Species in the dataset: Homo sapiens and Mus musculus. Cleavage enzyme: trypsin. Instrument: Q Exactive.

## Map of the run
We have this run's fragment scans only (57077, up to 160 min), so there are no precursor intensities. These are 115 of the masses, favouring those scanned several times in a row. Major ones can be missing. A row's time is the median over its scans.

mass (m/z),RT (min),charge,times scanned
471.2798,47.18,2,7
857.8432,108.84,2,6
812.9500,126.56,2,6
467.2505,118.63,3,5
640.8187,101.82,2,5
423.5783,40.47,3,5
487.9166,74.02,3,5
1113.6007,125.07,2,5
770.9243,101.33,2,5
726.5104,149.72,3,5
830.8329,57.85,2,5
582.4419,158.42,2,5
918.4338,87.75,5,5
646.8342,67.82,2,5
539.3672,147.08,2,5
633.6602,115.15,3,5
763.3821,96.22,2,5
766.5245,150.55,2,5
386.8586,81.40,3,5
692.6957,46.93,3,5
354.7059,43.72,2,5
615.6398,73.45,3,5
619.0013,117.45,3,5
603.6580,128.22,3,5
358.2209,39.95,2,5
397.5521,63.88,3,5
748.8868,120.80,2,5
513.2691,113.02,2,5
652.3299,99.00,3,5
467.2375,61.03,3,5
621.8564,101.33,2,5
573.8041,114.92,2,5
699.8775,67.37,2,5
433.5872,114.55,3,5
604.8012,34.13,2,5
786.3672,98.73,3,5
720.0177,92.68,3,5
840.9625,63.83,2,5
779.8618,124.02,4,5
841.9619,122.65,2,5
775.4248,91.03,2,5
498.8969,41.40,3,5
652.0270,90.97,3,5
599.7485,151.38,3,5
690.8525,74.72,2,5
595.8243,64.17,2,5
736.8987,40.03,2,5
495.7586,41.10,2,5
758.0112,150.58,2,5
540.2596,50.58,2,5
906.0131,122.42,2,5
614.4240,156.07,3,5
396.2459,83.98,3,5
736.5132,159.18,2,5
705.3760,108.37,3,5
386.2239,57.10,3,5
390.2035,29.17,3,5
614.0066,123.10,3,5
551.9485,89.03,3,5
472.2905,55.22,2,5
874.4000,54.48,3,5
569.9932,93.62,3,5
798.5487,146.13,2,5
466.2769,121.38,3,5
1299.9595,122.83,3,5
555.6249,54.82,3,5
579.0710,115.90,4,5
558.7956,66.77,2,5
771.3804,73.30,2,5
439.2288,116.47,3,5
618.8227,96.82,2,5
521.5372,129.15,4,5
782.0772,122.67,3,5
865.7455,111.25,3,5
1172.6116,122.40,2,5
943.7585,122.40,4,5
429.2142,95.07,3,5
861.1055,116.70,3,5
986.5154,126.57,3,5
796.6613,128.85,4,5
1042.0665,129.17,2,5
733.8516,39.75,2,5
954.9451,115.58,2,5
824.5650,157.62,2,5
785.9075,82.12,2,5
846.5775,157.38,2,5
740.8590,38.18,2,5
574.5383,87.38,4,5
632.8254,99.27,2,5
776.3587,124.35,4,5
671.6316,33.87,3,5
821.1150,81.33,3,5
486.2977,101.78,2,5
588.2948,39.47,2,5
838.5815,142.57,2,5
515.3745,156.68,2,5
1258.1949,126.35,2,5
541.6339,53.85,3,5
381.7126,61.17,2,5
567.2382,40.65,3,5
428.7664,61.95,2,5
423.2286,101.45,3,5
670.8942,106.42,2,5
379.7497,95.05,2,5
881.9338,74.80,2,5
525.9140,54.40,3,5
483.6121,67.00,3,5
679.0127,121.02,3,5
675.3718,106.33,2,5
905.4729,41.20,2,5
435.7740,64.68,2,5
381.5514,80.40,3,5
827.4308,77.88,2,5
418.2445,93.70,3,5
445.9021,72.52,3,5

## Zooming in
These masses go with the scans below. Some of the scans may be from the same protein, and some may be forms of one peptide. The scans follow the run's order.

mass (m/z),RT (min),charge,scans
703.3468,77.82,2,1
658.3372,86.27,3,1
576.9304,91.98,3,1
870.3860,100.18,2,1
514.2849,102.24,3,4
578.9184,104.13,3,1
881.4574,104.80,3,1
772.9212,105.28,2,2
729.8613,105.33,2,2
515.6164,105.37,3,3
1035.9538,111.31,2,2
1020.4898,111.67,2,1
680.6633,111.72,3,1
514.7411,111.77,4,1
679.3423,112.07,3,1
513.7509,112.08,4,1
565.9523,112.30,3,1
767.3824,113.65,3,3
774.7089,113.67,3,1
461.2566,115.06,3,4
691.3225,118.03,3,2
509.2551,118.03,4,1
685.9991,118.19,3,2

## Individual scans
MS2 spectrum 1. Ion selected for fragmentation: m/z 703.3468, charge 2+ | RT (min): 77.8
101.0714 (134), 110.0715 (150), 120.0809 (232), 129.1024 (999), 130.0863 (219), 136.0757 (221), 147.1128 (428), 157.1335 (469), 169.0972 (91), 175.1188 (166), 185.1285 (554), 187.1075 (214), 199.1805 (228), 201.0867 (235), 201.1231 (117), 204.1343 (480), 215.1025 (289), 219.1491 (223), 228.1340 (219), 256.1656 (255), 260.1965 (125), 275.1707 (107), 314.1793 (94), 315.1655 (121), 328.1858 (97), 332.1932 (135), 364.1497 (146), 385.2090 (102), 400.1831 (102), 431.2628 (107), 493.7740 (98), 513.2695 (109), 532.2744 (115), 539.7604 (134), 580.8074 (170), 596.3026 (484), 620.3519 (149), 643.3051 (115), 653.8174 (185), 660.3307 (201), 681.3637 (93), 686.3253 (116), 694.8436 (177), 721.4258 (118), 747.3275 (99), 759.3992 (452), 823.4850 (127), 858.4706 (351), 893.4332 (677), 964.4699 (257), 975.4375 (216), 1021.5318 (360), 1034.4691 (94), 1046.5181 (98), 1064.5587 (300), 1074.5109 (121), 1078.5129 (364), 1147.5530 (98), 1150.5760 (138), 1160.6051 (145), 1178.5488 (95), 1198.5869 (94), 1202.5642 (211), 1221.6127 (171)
Ranking:
#1 VDINAPDVEVQGK, carrying a sodium ion in place of a proton (+21.982 Da) at an undetermined site, 0.90
Source protein: Neuroblast differentiation-associated protein AHNAK (AHNAK, Q09666)
Peak labels: y1-H2O 129.1024; y8 893.4332; y11++ 596.3026; y2 204.1343; y1 147.1128; y10 1078.5129; b2 215.1025; y9 964.4699; y1-NH3 130.0863; b9 975.4375; a2 187.1075; b11 1202.5642; y12++ 653.8174; precursor-NH3++ 694.8436; y3 332.1932; y10++ 539.7604; Q immonium 101.0714; y3-NH3 315.1655; b10 1074.5109; b5 513.2695; y4 431.2628; b7 747.3275; a10 1046.5181; b3 328.1858; y3-H2O 314.1793

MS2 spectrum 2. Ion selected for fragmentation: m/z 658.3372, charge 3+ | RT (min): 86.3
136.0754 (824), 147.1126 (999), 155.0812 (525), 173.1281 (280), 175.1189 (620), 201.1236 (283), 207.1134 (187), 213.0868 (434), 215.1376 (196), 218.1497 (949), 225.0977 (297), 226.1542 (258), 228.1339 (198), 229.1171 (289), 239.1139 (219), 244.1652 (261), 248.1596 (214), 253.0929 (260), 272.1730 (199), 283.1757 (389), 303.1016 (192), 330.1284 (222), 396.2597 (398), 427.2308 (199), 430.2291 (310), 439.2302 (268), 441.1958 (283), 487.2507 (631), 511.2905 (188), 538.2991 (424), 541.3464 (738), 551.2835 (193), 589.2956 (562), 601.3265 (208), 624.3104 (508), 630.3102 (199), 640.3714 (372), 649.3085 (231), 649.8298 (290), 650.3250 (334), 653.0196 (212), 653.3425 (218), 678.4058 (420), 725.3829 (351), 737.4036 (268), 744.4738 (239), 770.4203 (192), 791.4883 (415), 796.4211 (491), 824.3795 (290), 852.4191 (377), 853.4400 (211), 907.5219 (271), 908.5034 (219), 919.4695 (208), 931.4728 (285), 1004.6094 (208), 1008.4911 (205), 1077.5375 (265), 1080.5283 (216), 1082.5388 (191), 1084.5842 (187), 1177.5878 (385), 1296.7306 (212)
Ranking:
#1 GPKIDVDAPDIDIHGPDAK, 0.99
Source protein: Neuroblast differentiation-associated protein AHNAK (AHNAK, Q09666)
Peak labels: y1 147.1126; y2 218.1497; y5 487.2507; y11++ 589.2956; b2 155.0812; y6 624.3104; b8 796.4211; b4 396.2597; b3 283.1757; y11 1177.5878; y8 852.4191; b7 725.3829; y4 430.2291; y2-NH3 201.1236; PDID internal 441.1958; DVD internal 330.1284; y10 1080.5283; b10 1008.4911; b5 511.2905

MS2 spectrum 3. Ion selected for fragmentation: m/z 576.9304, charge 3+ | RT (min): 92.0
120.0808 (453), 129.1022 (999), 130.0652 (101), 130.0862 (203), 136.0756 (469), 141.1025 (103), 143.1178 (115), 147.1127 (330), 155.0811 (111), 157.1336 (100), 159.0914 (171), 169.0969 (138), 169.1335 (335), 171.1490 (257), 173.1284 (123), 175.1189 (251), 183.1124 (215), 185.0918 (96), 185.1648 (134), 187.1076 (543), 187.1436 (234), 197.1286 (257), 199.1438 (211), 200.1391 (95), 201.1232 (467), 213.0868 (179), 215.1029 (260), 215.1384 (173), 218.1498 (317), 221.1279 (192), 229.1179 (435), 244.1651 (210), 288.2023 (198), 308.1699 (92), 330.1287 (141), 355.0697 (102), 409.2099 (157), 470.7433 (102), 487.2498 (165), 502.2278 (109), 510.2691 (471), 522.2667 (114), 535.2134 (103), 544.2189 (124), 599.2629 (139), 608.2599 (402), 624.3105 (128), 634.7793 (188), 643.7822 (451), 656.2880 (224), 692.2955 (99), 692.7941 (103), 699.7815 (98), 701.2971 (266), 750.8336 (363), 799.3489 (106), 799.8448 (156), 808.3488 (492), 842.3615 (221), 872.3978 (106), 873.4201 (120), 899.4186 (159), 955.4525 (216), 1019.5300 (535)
Compared with scan 2, the neutral mass is about 244.22 Da lighter. Recurring here: scan 2's y1, y2, y5 and y6.
Ranking:
#1 IDVDAPDIDIHGPDAK with a calcium ion in place of two protons (+37.947 Da); the site is not settled, 0.90
Source protein: Neuroblast differentiation-associated protein AHNAK (AHNAK, Q09666)
Peak labels: y1-H2O 129.1022; y15++ 808.3488; a2 201.1232; y12++ 643.7822; b2 229.1179; y11++ 608.2599; y14++ 750.8336; y1 147.1127; y2 218.1498; y13++ 701.2971; y1-NH3 130.0862; y12-H2O++ 634.7793; y5 487.2498; y15-NH3++ 799.8448; DVD internal 330.1287; y11-H2O++ 599.2629; y6 624.3105; y9++ 502.2278; y15-H2O++ 799.3489; y13-NH3++ 692.7941; y13-H2O++ 692.2955; y2-H2O 200.1391; IHG internal 308.1699

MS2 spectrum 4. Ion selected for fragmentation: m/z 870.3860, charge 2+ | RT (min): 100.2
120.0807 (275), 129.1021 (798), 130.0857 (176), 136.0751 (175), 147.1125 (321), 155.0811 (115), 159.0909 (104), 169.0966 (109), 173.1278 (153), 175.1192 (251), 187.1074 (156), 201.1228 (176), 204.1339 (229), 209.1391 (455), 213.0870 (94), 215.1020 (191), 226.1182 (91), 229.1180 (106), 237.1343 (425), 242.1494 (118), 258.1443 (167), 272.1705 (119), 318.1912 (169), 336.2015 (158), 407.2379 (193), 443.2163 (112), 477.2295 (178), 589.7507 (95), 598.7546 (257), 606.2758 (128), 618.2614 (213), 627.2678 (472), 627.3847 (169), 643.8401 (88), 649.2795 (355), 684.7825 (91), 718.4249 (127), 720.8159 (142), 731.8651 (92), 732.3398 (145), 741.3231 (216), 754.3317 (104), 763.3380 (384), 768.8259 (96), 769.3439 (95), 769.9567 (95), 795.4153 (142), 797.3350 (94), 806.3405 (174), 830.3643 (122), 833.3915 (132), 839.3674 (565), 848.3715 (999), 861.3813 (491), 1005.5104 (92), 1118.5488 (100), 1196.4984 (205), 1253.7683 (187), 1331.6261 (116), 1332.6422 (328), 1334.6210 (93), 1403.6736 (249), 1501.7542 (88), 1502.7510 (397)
Ranking:
#1 VDIDTPDINIEGSEGK plus a calcium ion in place of two protons (+37.947 Da), site not determined, 0.90
Source protein: Neuroblast differentiation-associated protein AHNAK (AHNAK, Q09666)
Peak labels: y1-H2O 129.1021; precursor-H2O++ 861.3813; y14++ 763.3380; y12++ 649.2795; y1 147.1125; y11++ 598.7546; y2 204.1339; y11 1196.4984; b2 215.1020; y5 477.2295; y1-NH3 130.0857; a2 187.1074; y8 833.3915; y6 606.2758; b4 443.2163; y14-H2O++ 754.3317; y11-H2O++ 589.7507

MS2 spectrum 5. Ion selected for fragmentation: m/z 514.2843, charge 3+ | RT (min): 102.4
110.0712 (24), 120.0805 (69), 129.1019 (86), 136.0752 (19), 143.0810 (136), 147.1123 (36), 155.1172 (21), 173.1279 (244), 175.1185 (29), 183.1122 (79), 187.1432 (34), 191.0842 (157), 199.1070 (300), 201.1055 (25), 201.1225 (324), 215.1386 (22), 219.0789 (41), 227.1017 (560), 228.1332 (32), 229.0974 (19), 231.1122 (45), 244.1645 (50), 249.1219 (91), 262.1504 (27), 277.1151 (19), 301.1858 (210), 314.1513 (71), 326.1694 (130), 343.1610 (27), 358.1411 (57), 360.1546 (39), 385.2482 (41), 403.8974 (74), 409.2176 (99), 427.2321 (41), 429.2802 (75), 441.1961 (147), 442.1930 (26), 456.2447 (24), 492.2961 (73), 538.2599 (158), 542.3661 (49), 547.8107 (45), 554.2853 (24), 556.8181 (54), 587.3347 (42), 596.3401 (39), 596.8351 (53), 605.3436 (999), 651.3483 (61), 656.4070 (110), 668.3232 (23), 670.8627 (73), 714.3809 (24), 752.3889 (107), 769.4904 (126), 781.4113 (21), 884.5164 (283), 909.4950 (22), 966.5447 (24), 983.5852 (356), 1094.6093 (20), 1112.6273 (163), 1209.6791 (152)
Ranking:
#1 ISMPEVDLNLKGPK, 0.98
Source protein: Neuroblast differentiation-associated protein AHNAK (AHNAK, Q09666)
Peak labels: y11++ 605.3436; PE internal 227.1017; y9 983.5852; b2 201.1225; PE-CO internal 199.1070; y8 884.5164; a2 173.1279; y3 301.1858; y10 1112.6273; SM-CO internal 191.0842; y11 1209.6791; PEVD internal 441.1961; PEV internal 326.1694; y7 769.4904; y6 656.4070; y1-H2O 129.1019; b2-H2O 183.1122; y4 429.2802; y11+++ 403.8974; y9++ 492.2961; y12++ 670.8627; b3-H2O 314.1513; MPE internal 358.1411; y10++ 556.8181; y11-NH3++ 596.8351; y2 244.1645; y5 542.3661; y10-H2O++ 547.8107; SM internal 219.0789; y7++ 385.2482; y11-H2O++ 596.3401; y1 147.1123; LN internal 228.1332; DLN internal 343.1610; MP-CO internal 201.1055; DLNL internal 456.2447; y13++ 714.3809; PEVDLN internal 668.3232; y10-H2O 1094.6093; MP internal 229.0974

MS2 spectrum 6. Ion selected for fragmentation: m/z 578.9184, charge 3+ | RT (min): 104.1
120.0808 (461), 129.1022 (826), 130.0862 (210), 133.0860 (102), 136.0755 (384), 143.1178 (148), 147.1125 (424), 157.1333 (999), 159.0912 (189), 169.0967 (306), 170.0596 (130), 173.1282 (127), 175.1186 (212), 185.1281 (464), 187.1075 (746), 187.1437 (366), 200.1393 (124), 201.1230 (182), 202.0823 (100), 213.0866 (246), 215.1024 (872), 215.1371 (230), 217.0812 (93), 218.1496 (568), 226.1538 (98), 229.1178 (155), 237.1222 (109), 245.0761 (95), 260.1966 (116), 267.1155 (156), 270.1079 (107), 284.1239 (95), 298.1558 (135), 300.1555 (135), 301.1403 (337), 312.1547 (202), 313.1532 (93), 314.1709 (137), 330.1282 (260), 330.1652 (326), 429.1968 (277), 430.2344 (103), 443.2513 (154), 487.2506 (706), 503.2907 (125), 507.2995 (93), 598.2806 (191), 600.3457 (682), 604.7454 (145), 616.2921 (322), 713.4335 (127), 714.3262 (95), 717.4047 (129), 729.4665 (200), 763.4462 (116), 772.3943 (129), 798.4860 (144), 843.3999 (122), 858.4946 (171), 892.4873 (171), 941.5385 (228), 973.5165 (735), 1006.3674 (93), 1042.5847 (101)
Ranking:
#1 VDVDVPDVNIEGPDAK, carrying an iron(III) ion in place of three protons (+52.911 Da) at an undetermined site, 0.90
Source protein: Neuroblast differentiation-associated protein AHNAK (AHNAK, Q09666)
Peak labels: b2 215.1024; y1-H2O 129.1022; a2 187.1075; y5 487.2506; y2 218.1496; y1 147.1125; y6 616.2921; b4 429.1968; DVD internal 330.1282; y1-NH3 130.0862; DVP internal 312.1547; y6-H2O 598.2806; y2-NH3 201.1230; b3 314.1709; IEG internal 300.1555; y2-H2O 200.1393; GPD internal 270.1079; EGP internal 284.1239; b9 1006.3674

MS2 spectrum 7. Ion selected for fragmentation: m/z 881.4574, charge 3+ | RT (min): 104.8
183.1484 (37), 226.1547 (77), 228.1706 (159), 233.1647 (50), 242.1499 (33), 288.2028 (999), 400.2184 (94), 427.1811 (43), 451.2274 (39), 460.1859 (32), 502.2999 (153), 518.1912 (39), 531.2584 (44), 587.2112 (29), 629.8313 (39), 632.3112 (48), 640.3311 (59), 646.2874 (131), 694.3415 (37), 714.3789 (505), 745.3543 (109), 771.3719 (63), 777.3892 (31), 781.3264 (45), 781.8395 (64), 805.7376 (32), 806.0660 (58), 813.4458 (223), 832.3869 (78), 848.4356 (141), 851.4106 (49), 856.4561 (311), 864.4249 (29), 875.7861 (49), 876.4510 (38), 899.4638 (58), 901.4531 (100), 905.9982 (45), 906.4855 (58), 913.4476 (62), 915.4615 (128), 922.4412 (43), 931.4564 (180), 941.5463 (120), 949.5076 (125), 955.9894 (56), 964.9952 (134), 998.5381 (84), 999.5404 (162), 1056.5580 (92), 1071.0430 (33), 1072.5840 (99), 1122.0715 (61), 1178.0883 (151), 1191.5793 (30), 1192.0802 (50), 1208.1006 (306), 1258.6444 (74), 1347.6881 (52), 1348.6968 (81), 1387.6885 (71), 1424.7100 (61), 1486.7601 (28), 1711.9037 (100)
Ranking: unassigned

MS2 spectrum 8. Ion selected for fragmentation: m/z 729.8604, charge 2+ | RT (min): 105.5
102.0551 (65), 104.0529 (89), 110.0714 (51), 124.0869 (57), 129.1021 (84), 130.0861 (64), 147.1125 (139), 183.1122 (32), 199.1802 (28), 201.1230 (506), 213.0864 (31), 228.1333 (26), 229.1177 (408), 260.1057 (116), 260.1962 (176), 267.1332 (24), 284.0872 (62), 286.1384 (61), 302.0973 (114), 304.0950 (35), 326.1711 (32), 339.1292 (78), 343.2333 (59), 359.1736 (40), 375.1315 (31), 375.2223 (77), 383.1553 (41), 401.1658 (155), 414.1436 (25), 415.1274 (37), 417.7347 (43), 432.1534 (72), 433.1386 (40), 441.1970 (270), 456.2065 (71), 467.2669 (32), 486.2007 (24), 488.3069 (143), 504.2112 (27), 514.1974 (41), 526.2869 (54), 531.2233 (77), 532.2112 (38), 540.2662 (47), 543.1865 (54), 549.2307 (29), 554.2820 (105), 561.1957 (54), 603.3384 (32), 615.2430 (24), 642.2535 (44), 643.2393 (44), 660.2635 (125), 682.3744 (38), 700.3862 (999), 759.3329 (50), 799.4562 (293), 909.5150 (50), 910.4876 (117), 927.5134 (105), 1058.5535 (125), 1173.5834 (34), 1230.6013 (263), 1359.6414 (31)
Ranking:
#1 VEGDMQVPDLDIK, 0.99
Source protein: Neuroblast differentiation-associated protein AHNAK (AHNAK, Q09666)
Peak labels: y6 700.3862; a2 201.1230; b2 229.1177; y7 799.4562; PDLD internal 441.1970; y11 1230.6013; y2 260.1962; b4 401.1658; y4 488.3069; y1 147.1125; b6 660.2635; y9 1058.5535; y8-NH3 910.4876; MQ internal 260.1057; EGD internal 302.0973; PDLDI internal 554.2820; y8 927.5134; M immonium 104.0529; y1-H2O 129.1021; y3 375.2223; GDMQ internal 432.1534; E immonium 102.0551; y1-NH3 130.0861; EGD-H2O internal 284.0872; b3 286.1384; b7 759.3329; b6-NH3 643.2393; b6-H2O 642.2535; b5-H2O 514.1974; b4-H2O 383.1553; EGDM internal 433.1386; MQV internal 359.1736; b5 532.2112; y6-H2O 682.3744; GDM internal 304.0950; y10 1173.5834; PDL internal 326.1711; y5 603.3384; DMQ internal 375.1315; PD internal 213.0864; y12 1359.6414; a5 504.2112; QV internal 228.1333

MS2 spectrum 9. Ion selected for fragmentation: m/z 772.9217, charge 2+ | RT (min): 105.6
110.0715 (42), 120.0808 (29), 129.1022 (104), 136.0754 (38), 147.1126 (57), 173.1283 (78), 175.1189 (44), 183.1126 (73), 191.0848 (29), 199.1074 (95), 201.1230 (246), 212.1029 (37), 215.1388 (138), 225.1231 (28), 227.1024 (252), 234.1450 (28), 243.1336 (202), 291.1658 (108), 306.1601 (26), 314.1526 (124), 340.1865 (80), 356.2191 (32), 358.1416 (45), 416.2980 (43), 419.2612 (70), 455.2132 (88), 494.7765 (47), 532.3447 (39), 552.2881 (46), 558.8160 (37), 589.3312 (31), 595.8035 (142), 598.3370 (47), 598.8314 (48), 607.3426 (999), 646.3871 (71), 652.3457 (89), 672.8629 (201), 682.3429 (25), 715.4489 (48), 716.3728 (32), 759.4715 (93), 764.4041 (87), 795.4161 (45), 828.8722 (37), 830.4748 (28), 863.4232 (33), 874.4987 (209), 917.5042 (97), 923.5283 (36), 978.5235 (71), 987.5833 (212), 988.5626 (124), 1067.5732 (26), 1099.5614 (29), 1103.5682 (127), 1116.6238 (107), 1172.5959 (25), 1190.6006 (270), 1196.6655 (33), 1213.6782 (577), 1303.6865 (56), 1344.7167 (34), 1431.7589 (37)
Ranking:
#1 ISMPEIDLNLKGSK, 0.99
Source protein: Neuroblast differentiation-associated protein AHNAK (AHNAK, Q09666)
Peak labels: y11++ 607.3426; y11 1213.6782; PE internal 227.1024; b2 201.1230; y9 987.5833; y8 874.4987; EI internal 243.1336; y12++ 672.8629; EI-CO internal 215.1388; b3-H2O 314.1526; y3 291.1658; y10 1116.6238; y1-H2O 129.1022; PE-CO internal 199.1074; y7 759.4715; PEID internal 455.2132; precursor-NH3++ 764.4041; PEI internal 340.1865; a2 173.1283; b2-H2O 183.1126; y6 646.3871; y4 419.2612; y1 147.1126; y11-NH3++ 598.8314; y11-H2O++ 598.3370; MPE internal 358.1416; y5 532.3447; y10++ 558.8160; y13 1431.7589; y12 1344.7167; y13++ 716.3728; y2 234.1450; EI-H2O internal 225.1231; PEIDLN internal 682.3429

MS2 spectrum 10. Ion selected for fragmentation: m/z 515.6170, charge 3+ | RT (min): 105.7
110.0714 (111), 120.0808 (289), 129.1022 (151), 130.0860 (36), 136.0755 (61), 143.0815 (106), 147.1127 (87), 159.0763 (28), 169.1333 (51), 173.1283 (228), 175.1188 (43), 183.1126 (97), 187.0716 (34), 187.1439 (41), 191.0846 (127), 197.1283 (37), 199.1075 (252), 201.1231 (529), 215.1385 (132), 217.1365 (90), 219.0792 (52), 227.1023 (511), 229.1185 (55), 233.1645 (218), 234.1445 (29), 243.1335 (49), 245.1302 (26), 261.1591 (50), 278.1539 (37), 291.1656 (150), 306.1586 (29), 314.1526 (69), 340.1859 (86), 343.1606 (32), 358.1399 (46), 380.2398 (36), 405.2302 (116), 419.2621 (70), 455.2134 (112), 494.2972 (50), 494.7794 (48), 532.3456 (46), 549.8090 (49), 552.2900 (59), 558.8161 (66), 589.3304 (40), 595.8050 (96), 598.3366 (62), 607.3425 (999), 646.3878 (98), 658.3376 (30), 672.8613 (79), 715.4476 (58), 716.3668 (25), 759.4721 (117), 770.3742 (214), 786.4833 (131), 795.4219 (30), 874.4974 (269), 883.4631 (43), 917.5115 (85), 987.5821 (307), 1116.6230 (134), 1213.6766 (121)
The same neutral mass as scan 9, in a different charge state and at about the same time. Recurring here: that scan's y7, y8, y9, y10, y10++, y11, y11++ and y12++.
Ranking:
#1 ISMPEIDLNLKGSK, 0.99
Source protein: Neuroblast differentiation-associated protein AHNAK (AHNAK, Q09666)
Peak labels: y11++ 607.3425; b2 201.1231; PE internal 227.1023; y9 987.5821; y8 874.4974; PE-CO internal 199.1075; a2 173.1283; y1-H2O 129.1022; y3 291.1656; y10 1116.6230; EI-CO internal 215.1385; SM-CO internal 191.0846; y11 1213.6766; y7 759.4721; y11+++ 405.2302; PEID internal 455.2134; y6 646.3878; b2-H2O 183.1126; y1 147.1127; PEI internal 340.1859; y12++ 672.8613; y4 419.2621; b3-H2O 314.1526; y10++ 558.8161; y11-H2O++ 598.3366; ID internal 229.1185; SM internal 219.0792; y9++ 494.2972; y10-H2O++ 549.8090; EI internal 243.1335; y5 532.3456; MPE internal 358.1399; y1-NH3 130.0860; y7++ 380.2398; DLN internal 343.1606; y2 234.1445

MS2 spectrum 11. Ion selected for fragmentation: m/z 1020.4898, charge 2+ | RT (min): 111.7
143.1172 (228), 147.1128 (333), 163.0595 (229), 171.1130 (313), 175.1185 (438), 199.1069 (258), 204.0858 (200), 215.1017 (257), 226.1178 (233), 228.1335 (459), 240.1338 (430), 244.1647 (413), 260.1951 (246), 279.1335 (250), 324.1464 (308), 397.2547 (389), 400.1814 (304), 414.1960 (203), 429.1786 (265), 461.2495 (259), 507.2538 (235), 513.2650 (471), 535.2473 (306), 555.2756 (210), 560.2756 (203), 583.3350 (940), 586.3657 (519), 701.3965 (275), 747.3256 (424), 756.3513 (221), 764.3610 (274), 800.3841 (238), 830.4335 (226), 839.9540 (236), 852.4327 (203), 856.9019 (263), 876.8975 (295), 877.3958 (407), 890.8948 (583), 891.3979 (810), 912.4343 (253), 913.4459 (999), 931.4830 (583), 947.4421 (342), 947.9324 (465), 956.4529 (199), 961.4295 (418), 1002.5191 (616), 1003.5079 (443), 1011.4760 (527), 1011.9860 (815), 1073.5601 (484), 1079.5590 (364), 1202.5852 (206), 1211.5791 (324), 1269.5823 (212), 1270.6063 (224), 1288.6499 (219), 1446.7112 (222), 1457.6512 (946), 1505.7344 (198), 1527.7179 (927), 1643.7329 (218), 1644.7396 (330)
Ranking:
#1 VDINAPDVDVQGPDWHLK with a sodium ion in place of a proton (+21.982 Da); the site is not settled, 0.90
Source protein: Neuroblast differentiation-associated protein AHNAK (AHNAK, Q09666)
Peak labels: y16++ 913.4459; b14 1457.6512; y4 583.3350; y13 1527.7179; precursor-NH3++ 1011.9860; b16++ 13C 891.3979; b16++ 890.8948; precursor-H2O++ 1011.4760; b5 513.2650; IN internal 228.1335; b7 747.3256; b9 961.4295; y3 397.2547; y9 1079.5590; b17++ 947.4421; y1 147.1128; b15 13C 1644.7396; WH internal 324.1464; DVQG internal 400.1814; y13++ 764.3610; y15++ 856.9019; b2 215.1017; y2 260.1951; b15 1643.7329; DINA internal 414.1960; y7 852.4327

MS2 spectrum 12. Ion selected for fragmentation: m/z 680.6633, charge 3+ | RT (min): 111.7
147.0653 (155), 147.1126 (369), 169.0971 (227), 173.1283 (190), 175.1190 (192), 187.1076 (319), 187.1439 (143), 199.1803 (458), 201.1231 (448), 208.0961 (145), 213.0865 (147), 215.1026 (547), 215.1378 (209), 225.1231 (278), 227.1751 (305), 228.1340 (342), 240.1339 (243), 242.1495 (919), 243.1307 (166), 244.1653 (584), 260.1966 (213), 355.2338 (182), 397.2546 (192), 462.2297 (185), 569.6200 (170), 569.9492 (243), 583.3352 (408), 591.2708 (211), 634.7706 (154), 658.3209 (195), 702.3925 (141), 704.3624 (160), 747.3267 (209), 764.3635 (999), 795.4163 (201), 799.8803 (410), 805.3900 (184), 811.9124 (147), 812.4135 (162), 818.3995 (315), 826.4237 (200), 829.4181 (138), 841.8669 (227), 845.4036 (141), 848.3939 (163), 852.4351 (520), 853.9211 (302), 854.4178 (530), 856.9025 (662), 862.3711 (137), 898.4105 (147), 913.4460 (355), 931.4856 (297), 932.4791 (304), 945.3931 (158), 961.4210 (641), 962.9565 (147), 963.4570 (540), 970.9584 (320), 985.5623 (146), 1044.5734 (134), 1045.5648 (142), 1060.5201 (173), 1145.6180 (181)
Same neutral mass as scan 11, in a different charge state and at about the same time. A modification may sit on another residue here, which would move the fragments between the two sites. Recurring here: scan 11's y1, y2, y3, y4, y7, y13++, y15++ and y16++.
Ranking:
#1 VDINAPDVDVQGPDWHLK and a sodium ion in place of a proton (+21.982 Da), position not fixed by the fragments, 0.90
Source protein: Neuroblast differentiation-associated protein AHNAK (AHNAK, Q09666)
Peak labels: y13++ 764.3635; y15++ 856.9025; b9 961.4210; b2 215.1026; y7 852.4351; y14++ 799.8803; y4 583.3352; y1 147.1126; y16++ 913.4460; y17++ 970.9584; a2 187.1076; y2 260.1966; y6 795.4163; y11++ 658.3209; y3 397.2546; y15-NH3++ 848.3939

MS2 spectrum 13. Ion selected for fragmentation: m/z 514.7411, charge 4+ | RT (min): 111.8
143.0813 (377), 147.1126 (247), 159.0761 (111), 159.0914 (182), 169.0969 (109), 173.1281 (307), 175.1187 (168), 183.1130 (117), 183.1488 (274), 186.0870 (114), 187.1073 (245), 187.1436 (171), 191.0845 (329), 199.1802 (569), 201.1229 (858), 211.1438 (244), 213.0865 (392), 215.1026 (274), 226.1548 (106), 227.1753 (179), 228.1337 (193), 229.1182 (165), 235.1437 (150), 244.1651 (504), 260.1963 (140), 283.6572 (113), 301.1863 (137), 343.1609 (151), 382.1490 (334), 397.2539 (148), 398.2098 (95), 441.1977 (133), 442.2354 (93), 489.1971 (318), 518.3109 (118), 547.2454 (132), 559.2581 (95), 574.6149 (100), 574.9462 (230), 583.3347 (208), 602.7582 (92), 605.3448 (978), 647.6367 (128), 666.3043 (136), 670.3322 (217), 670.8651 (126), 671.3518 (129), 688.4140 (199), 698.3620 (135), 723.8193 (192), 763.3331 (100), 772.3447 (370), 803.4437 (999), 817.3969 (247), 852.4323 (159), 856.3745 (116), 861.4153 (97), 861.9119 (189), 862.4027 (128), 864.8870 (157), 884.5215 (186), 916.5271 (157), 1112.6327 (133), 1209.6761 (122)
Compared with scan 12, the neutral mass is about 15.97 Da heavier. Shared peaks include scan 12's b2, y1, y2, y3, y4 and y7. Moved by the same mass, divided by the ion's charge: scan 12's y11++ to 666.3043, y13++ to 772.3447, y15++ to 864.8870.
Ranking:
#1 VDINAPDVDVQGPDWHLK + a calcium ion in place of two protons (+37.947 Da) (site open), 0.90
Source protein: Neuroblast differentiation-associated protein AHNAK (AHNAK, Q09666)
Peak labels: y13++ 772.3447; b2 215.1026; y1 147.1126; a2 187.1073; y4 583.3347; y12++ 723.8193; W immonium 159.0914; y7 852.4323; y15++ 864.8870; DIN internal 343.1609; y3 397.2539; y2 260.1963; y11++ 666.3043; y5 698.3620; y15-NH3++ 856.3745; y4-NH3++ 283.6572; y13-H2O++ 763.3331; y6++ 398.2098

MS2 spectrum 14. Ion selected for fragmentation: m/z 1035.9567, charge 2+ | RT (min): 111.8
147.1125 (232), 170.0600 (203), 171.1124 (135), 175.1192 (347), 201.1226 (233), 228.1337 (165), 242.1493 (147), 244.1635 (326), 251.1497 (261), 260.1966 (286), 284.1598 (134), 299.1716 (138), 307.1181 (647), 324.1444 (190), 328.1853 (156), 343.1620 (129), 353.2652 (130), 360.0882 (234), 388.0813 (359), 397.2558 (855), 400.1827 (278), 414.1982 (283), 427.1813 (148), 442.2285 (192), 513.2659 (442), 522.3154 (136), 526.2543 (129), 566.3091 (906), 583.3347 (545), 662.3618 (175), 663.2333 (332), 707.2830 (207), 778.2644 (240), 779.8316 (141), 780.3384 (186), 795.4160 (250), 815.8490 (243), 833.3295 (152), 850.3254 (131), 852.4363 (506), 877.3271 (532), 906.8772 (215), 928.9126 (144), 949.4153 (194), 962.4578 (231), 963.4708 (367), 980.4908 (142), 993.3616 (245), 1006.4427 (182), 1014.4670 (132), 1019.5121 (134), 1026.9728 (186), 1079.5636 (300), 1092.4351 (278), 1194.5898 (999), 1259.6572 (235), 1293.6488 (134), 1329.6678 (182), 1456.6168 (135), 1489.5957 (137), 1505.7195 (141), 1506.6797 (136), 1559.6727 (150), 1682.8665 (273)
Against scan 13, this peptide measures about 14.96 Da heavier. Recurring here: that scan's y1, y2, y3, y4 and y7. Moved by the same mass, divided by the ion's charge: scan 13's y13++ to 779.8316.
Ranking:
#1 VDINAPDVDVQGPDWHLK with an iron(III) ion in place of three protons (+52.911 Da) (unlocalised), 0.90
Source protein: Neuroblast differentiation-associated protein AHNAK (AHNAK, Q09666)
Peak labels: y10 1194.5898; y4-NH3 566.3091; y3 397.2558; y4 583.3347; b8 877.3271; y7 852.4363; b5 513.2659; y8-NH3 963.4708; y9 1079.5636; y2 260.1966; DINA internal 414.1982; DVQG internal 400.1827; HL internal 251.1497; y6 795.4160; b7 778.2644; y1 147.1125; b4 442.2285; WH internal 324.1444; y13++ 13C 780.3384; IN internal 228.1337; b3 328.1853; y16++ 928.9126; y8 980.4908; y13++ 779.8316; INA internal 299.1716; y11 1293.6488; DIN internal 343.1620

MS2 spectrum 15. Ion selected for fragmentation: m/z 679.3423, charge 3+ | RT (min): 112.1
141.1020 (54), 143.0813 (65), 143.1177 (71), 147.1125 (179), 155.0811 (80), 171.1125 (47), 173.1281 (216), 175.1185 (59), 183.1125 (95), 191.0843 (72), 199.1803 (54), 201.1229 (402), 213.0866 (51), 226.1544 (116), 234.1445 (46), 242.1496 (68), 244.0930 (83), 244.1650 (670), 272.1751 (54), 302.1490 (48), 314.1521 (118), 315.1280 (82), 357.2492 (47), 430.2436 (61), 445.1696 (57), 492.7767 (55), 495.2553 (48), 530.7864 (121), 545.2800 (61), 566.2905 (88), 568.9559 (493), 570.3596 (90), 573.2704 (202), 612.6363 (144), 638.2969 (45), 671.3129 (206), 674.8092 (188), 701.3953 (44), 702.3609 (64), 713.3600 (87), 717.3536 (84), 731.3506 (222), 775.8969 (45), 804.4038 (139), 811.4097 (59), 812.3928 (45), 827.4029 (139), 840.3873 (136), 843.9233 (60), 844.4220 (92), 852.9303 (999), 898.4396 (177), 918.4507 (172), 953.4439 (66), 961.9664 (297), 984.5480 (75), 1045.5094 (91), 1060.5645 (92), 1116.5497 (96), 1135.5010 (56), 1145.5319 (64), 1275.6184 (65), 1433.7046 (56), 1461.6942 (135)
Ranking:
#1 ISMPGFKGEGPEVDVNLPK with a sodium ion in place of a proton (+21.982 Da) (unlocalised), 0.90
Source protein: Neuroblast differentiation-associated protein AHNAK (AHNAK, Q09666)
Peak labels: y16++ 852.9303; y2 244.1650; y16+++ 568.9559; b2 201.1229; y18++ 961.9664; a2 173.1281; y1 147.1125; y17++ 918.4507; y17+++ 612.6363; y15++ 804.4038; b16++ 840.3873; b3-H2O 314.1521; y2-H2O 226.1544; b2-H2O 183.1125; y16-NH3++ 844.4220; y5 570.3596; GEG internal 244.0930; PG internal 155.0811; y12 1275.6184; y13++ 702.3609; y10++ 545.2800; PGFK internal 430.2436; y16-H2O++ 843.9233; PGF internal 302.1490; y3 357.2492; y14++ 775.8969

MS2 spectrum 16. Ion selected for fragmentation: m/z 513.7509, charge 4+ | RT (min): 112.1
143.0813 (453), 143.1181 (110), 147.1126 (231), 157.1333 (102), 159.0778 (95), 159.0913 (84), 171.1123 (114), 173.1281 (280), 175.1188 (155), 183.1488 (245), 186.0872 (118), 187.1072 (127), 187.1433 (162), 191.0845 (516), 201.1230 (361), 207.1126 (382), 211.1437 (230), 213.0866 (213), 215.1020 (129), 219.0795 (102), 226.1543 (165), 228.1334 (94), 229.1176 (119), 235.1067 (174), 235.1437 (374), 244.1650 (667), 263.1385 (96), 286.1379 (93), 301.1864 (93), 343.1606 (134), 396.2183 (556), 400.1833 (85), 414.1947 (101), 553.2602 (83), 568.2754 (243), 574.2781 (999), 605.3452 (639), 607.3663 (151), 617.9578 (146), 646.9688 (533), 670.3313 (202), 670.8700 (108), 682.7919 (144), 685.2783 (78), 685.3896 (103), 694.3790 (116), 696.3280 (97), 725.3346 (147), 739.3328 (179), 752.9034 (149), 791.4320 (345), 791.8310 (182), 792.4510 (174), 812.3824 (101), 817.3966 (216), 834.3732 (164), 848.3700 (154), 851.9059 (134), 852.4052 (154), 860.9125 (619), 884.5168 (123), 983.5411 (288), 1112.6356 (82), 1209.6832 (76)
Against scan 15, this peptide measures about 15.97 Da heavier. Shared peaks include that scan's b2, y1 and y2. Shifted by that mass, divided by the ion's charge: scan 15's b16++ to 848.3700, y10++ to 553.2602, y15++ to 812.3824, y16++ to 860.9125, y16+++ to 574.2781.
Ranking:
#1 ISMPGFKGEGPEVDVNLPK and a calcium ion in place of two protons (+37.947 Da), position not fixed by the fragments, 0.90
Source protein: Neuroblast differentiation-associated protein AHNAK (AHNAK, Q09666)
Peak labels: y16+++ 574.2781; y2 244.1650; y16++ 860.9125; y18+++ 646.9688; b2 201.1230; a2 173.1281; y1 147.1126; y2-H2O 226.1543; y16-NH3++ 852.4052; b16++ 848.3700; y17+++ 617.9578; y16-H2O++ 851.9059; y6 685.3896; y15++ 812.3824; y10++ 553.2602

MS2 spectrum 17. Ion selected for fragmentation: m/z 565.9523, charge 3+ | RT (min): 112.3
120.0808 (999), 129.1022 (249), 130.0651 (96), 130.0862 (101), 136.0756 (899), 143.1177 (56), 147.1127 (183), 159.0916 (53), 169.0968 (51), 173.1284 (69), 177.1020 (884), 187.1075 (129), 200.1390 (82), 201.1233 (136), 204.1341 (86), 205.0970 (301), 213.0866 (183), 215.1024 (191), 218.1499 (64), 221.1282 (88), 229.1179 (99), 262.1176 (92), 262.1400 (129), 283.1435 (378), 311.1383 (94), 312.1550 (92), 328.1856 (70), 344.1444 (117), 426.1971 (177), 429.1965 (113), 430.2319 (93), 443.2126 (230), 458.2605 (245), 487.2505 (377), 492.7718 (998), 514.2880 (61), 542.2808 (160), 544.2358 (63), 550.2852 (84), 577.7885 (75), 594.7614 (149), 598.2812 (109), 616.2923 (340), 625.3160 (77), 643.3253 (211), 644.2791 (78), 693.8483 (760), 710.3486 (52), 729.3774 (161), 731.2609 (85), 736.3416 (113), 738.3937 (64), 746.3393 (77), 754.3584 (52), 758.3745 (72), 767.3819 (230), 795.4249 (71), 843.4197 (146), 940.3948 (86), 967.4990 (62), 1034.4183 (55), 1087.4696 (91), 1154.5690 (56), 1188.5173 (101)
Ranking: not identified

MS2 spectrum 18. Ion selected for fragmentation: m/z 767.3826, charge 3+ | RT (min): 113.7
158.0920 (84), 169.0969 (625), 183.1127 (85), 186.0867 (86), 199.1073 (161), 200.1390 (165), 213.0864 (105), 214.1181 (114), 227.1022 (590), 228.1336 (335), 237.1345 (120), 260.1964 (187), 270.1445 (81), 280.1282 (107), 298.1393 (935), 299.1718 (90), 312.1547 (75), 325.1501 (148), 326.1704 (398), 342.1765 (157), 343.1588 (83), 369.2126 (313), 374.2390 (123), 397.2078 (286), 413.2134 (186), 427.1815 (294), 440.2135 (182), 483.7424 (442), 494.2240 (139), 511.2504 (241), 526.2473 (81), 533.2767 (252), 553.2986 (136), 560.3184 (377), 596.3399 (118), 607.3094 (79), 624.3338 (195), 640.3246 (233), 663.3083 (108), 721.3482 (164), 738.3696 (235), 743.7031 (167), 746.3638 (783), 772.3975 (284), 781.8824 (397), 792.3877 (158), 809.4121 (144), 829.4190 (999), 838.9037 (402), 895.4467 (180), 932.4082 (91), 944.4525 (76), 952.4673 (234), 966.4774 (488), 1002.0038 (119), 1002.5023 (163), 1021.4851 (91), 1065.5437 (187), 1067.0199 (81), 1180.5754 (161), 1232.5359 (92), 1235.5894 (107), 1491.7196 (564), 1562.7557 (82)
Ranking:
#1 APEVNLNAPDVDVHGPDWNLK, 0.99
Source protein: Neuroblast differentiation-associated protein AHNAK (AHNAK, Q09666)
Peak labels: y7 829.4190; b3 298.1393; y13++ 746.3638; b2 169.0969; PE internal 227.1022; y13 1491.7196; y8 966.4774; y8++ 483.7424; y15++ 838.9037; PEV internal 326.1704; y14++ 781.8824; y4 560.3184; NL internal 228.1336; a4 369.2126; PDVD internal 427.1815; b4 397.2078; y6 772.3975; y9++ 533.2767; b5 511.2504; b7 738.3696; y17++ 952.4673; y11++ 640.3246; b6 624.3338; y9 1065.5437; y2 260.1964; NLNA internal 413.2134; PEVN internal 440.2135; y16++ 895.4467; y20+++ 743.7031; NL-CO internal 200.1390; b7-NH3 721.3482; y18++ 13C 1002.5023; PE-CO internal 199.1073; y10 1180.5754; b8-NH3 792.3877; NLN internal 342.1765; EVN-H2O internal 325.1501; b8 809.4121; b5-NH3 494.2240; PEVNL internal 553.2986; y3 374.2390; VH internal 237.1345; y18++ 1002.0038; a6 596.3399; VN internal 214.1181; PDVDVH internal 663.3083; b3-H2O 280.1282; b12 1235.5894; PD internal 213.0864; b10 1021.4851; LNA internal 299.1718; NA internal 186.0867; NA-CO internal 158.0920; EVN internal 343.1588; y14 1562.7557; PDVDV internal 526.2473; a3 270.1445; b6-NH3 607.3094; PDV internal 312.1547

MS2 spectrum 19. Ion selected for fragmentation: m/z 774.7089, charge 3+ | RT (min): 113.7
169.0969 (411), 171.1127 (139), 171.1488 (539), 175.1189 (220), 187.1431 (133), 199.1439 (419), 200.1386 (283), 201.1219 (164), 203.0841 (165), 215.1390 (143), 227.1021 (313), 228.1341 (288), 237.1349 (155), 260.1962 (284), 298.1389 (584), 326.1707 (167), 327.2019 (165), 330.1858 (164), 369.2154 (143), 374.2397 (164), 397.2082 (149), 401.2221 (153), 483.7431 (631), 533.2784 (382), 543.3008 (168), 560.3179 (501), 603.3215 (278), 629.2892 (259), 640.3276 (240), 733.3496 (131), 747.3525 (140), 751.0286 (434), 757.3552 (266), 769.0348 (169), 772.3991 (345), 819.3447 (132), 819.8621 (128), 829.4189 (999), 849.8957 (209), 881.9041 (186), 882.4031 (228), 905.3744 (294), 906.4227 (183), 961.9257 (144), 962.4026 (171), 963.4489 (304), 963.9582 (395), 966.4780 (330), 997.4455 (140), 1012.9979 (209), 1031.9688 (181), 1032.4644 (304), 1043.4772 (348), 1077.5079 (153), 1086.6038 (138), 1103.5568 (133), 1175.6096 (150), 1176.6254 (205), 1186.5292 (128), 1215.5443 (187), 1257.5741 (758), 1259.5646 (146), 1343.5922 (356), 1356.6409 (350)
Relative to scan 18, the neutral mass is about 21.98 Da heavier. Shared peaks include that scan's y3, y4, y6, y7, y8, y8++, y9++ and y11++. Moved by the same mass, divided by the ion's charge: that scan's b10 to 1043.4772, b12 to 1257.5741, y13++ to 757.3552, y15++ to 849.8957, y18++ to 1012.9979.
Ranking:
#1 APEVNLNAPDVDVHGPDWNLK with a sodium ion in place of a proton (+21.982 Da) (unlocalised), 0.90
Source protein: Neuroblast differentiation-associated protein AHNAK (AHNAK, Q09666)
Peak labels: y7 829.4189; b12 1257.5741; y8++ 483.7431; b3 298.1389; y4 560.3179; y20+++ 751.0286; b2 169.0969; y9++ 533.2784; b13 1356.6409; b10 1043.4772; y6 772.3991; y8 966.4780; PE internal 227.1021; b19++ 13C 1032.4644; NL internal 228.1341; y2 260.1962; NL-CO internal 200.1386; y13++ 757.3552; y11++ 640.3276; b17++ 13C 882.4031; y15++ 849.8957; y18++ 1012.9979; b17++ 881.9041; b19++ 1031.9688; precursor-NH3+++ 769.0348; PEV internal 326.1707; VNL internal 327.2019; y3 374.2397; VH internal 237.1349; y19++ 1077.5079; b4 397.2082; a4 369.2154; b14++ 747.3525

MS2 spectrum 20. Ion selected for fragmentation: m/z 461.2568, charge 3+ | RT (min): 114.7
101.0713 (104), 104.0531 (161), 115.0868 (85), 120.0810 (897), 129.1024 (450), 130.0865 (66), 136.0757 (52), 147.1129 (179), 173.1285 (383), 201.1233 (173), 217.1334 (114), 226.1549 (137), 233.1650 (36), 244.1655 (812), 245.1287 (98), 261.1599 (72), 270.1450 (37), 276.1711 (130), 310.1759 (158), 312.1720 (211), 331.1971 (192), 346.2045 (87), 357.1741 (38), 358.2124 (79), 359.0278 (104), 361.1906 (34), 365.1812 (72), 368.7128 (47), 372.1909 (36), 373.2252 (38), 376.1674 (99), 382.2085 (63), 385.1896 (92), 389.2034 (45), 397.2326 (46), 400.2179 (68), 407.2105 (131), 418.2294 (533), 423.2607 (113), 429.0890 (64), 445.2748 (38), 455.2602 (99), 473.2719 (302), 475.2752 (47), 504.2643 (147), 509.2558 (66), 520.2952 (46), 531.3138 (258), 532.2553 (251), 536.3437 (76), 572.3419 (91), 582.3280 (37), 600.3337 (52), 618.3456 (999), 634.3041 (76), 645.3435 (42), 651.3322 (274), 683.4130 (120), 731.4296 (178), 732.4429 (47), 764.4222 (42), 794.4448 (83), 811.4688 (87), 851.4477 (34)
Ranking:
#1 FKMPFLSISSPK, 0.99
Source protein: Neuroblast differentiation-associated protein AHNAK (AHNAK, Q09666)
Peak labels: y6 618.3456; F immonium 120.0810; y2 244.1655; y4 418.2294; y1-H2O 129.1024; LS-CO internal 173.1285; b5 651.3322; y5 531.3138; y3 331.1971; y1 147.1129; y7 731.4296; LS internal 201.1233; M immonium 104.0531; b4 504.2643; y2-H2O 226.1549; b3 407.2105; b2 276.1711; PF-CO internal 217.1334; MPF internal 376.1674; PF internal 245.1287; PFL internal 358.2124; b5-NH3 634.3041; FL internal 261.1599; y4-H2O 400.2179; y1-NH3 130.0865; y6-H2O 600.3337; b3-H2O 389.2034; b6 764.4222; FL-CO internal 233.1650; b7 851.4477
Further peaks fit a co-eluting peptide: KSGSLVQFLLYK (3+, m/z 461.61): y2 310.1759; y3 423.2607; b5 473.2719; y4 536.3437; b6 572.3419; y5 683.4130; y6 811.4688

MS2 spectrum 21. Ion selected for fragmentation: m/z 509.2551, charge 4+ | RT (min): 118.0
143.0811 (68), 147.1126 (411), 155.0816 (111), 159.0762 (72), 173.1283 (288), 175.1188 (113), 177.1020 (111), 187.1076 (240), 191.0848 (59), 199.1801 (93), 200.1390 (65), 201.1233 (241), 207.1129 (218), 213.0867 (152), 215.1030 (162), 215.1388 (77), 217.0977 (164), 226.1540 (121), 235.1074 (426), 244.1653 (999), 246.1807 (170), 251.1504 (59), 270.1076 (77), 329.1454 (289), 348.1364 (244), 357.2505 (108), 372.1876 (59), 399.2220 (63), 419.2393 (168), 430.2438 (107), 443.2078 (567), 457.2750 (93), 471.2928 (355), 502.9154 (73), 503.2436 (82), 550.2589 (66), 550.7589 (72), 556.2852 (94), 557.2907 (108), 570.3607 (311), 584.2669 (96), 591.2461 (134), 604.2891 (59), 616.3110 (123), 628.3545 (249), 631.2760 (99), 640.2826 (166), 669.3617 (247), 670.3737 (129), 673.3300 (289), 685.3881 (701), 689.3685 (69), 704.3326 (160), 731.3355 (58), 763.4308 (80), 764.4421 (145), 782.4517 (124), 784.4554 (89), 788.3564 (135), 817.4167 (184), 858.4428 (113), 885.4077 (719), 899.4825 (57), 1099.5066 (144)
Ranking:
#1 FSMPGFKGEGPDVDVNLPK, 0.99
Source protein: Neuroblast differentiation-associated protein AHNAK (AHNAK, Q09666)
Peak labels: y2 244.1653; y6 685.3881; b2 235.1074; y1 147.1126; y4 471.2928; y5 570.3607; DVN internal 329.1454; b3-H2O 348.1364; a2 207.1129; b2-H2O 217.0977; PGFKGE internal 616.3110; y2-H2O 226.1540; y3 357.2505; PGFK internal 430.2438; y7 784.4554; GPD internal 270.1076; KGEG internal 372.1876; y8 899.4825

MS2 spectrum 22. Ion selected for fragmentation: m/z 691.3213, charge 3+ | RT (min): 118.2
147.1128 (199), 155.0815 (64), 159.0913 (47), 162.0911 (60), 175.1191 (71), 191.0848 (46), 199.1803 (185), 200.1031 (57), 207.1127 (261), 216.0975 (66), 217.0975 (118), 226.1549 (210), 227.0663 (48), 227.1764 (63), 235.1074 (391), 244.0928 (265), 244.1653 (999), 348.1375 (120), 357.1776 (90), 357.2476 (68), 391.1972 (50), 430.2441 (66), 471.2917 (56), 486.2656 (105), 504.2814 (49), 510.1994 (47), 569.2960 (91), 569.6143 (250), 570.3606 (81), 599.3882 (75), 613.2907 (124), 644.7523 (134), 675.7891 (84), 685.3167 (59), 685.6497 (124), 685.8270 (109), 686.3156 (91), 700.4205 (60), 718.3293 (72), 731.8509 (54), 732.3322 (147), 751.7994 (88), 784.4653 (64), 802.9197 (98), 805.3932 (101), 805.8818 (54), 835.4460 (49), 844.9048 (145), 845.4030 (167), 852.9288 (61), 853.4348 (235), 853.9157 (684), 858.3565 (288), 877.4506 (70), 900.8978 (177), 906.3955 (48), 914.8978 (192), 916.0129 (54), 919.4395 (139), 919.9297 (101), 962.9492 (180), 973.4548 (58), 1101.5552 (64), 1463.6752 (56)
Compared with scan 21, this peptide measures about 37.95 Da heavier. Recurring here: scan 21's b2, y1, y2, y3, y4 and y5.
Ranking:
#1 FSMPGFKGEGPDVDVNLPK + a calcium ion in place of two protons (+37.947 Da) (site open), 0.90
Source protein: Neuroblast differentiation-associated protein AHNAK (AHNAK, Q09666)
Peak labels: y2 244.1653; b2 235.1074; b16++ 858.3565; a2 207.1127; y2-H2O 226.1549; y1 147.1128; b17++ 914.8978; y18++ 962.9492; y16-H2O++ 13C 845.4030; y16-H2O++ 844.9048; b12++ 644.7523; y17+++ 613.2907; precursor-NH3+++ 685.6497; b3-H2O 348.1375; b2-H2O 217.0975; b14++ 751.7994; y5 570.3606; y3 357.2476; PGFK internal 430.2441; PG internal 155.0815; precursor-H2O+++ 685.3167; y4 471.2917; b9++ 510.1994

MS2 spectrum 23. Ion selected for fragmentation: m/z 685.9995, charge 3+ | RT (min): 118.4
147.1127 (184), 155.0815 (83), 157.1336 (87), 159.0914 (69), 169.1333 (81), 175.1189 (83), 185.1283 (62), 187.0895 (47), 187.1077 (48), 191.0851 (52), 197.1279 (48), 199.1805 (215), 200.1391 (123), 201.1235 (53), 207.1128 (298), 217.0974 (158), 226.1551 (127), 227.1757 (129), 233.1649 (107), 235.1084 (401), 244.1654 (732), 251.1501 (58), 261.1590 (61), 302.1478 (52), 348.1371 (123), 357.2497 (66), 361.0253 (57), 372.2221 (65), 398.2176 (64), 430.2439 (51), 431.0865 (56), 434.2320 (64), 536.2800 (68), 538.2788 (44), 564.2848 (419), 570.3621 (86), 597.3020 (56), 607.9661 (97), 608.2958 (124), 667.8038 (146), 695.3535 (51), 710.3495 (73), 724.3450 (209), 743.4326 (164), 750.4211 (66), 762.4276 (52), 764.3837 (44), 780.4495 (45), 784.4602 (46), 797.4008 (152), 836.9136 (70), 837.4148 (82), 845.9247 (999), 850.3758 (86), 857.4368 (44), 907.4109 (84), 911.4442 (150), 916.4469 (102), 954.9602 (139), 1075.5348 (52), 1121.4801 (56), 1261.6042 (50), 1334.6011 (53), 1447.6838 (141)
Relative to scan 21, the neutral mass is about 21.99 Da heavier. The peaks in common include scan 21's b2, y1, y2, y3 and y5.
Ranking:
#1 FSMPGFKGEGPDVDVNLPK and a sodium ion in place of a proton (+21.982 Da), position not fixed by the fragments, 0.90
Source protein: Neuroblast differentiation-associated protein AHNAK (AHNAK, Q09666)
Peak labels: y16++ 845.9247; y2 244.1654; y16+++ 564.2848; b2 235.1084; a2 207.1128; y1 147.1127; b2-H2O 217.0974; y15++ 797.4008; y17++ 911.4442; y18++ 954.9602; y2-H2O 226.1551; y17+++ 13C 608.2958; b3-H2O 348.1371; y17+++ 607.9661; y5 570.3621; b16++ 850.3758; PG internal 155.0815; y16-NH3++ 837.4148; y16-H2O++ 836.9136; y3 357.2497; y10 1075.5348; PGF internal 302.1478; y13++ 695.3535; PGFK internal 430.2439; y12 1261.6042; y10++ 538.2788

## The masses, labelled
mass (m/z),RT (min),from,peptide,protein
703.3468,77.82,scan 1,VDINAPDVEVQGK + a sodium ion in place of a proton (+21.982 Da) (site open),AHNAK
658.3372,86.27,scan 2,GPKIDVDAPDIDIHGPDAK,AHNAK
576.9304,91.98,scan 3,"IDVDAPDIDIHGPDAK and a calcium ion in place of two protons (+37.947 Da), position not fixed by the fragments",AHNAK
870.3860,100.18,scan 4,VDIDTPDINIEGSEGK with a calcium ion in place of two protons (+37.947 Da) (unlocalised),AHNAK
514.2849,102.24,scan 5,ISMPEVDLNLKGPK,AHNAK
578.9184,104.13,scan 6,"VDVDVPDVNIEGPDAK plus an iron(III) ion in place of three protons (+52.911 Da), site not determined",AHNAK
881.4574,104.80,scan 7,unlabelled,-
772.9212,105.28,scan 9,ISMPEIDLNLKGSK,AHNAK
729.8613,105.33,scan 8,VEGDMQVPDLDIK,AHNAK
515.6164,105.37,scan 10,ISMPEIDLNLKGSK,AHNAK
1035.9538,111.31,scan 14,"VDINAPDVDVQGPDWHLK, carrying an iron(III) ion in place of three protons (+52.911 Da) at an undetermined site",AHNAK
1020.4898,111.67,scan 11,"VDINAPDVDVQGPDWHLK plus a sodium ion in place of a proton (+21.982 Da), site not determined",AHNAK
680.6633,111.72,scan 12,VDINAPDVDVQGPDWHLK with a sodium ion in place of a proton (+21.982 Da); the site is not settled,AHNAK
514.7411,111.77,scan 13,VDINAPDVDVQGPDWHLK + a calcium ion in place of two protons (+37.947 Da) (site open),AHNAK
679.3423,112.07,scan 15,"ISMPGFKGEGPEVDVNLPK, carrying a sodium ion in place of a proton (+21.982 Da) at an undetermined site",AHNAK
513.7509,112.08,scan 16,ISMPGFKGEGPEVDVNLPK with a calcium ion in place of two protons (+37.947 Da); the site is not settled,AHNAK
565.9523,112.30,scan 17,unlabelled,-
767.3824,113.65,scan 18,APEVNLNAPDVDVHGPDWNLK,AHNAK
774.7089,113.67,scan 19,"APEVNLNAPDVDVHGPDWNLK, carrying a sodium ion in place of a proton (+21.982 Da) at an undetermined site",AHNAK
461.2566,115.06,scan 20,FKMPFLSISSPK,AHNAK
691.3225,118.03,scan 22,FSMPGFKGEGPDVDVNLPK with a calcium ion in place of two protons (+37.947 Da) (unlocalised),AHNAK
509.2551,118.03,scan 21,FSMPGFKGEGPDVDVNLPK,AHNAK
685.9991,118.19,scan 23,"FSMPGFKGEGPDVDVNLPK plus a sodium ion in place of a proton (+21.982 Da), site not determined",AHNAK

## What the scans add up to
- Scans 1, 2, 3, 4, 5, 6, 8, 9, 10, 11, 12, 13, 14, 15, 16, 18, 19, 20, 21, 22 and 23: 13 peptides of Neuroblast differentiation-associated protein AHNAK (AHNAK, Q09666). These scans cover residues 3030-3048, 3132-3149, 3158-3176, 3186-3201, 3257-3275, 3293-3306, 3385-3397, 3403-3414, 3453-3473, 3712-3727, 3898-3910 and 4129-4142 of its 5890 residues.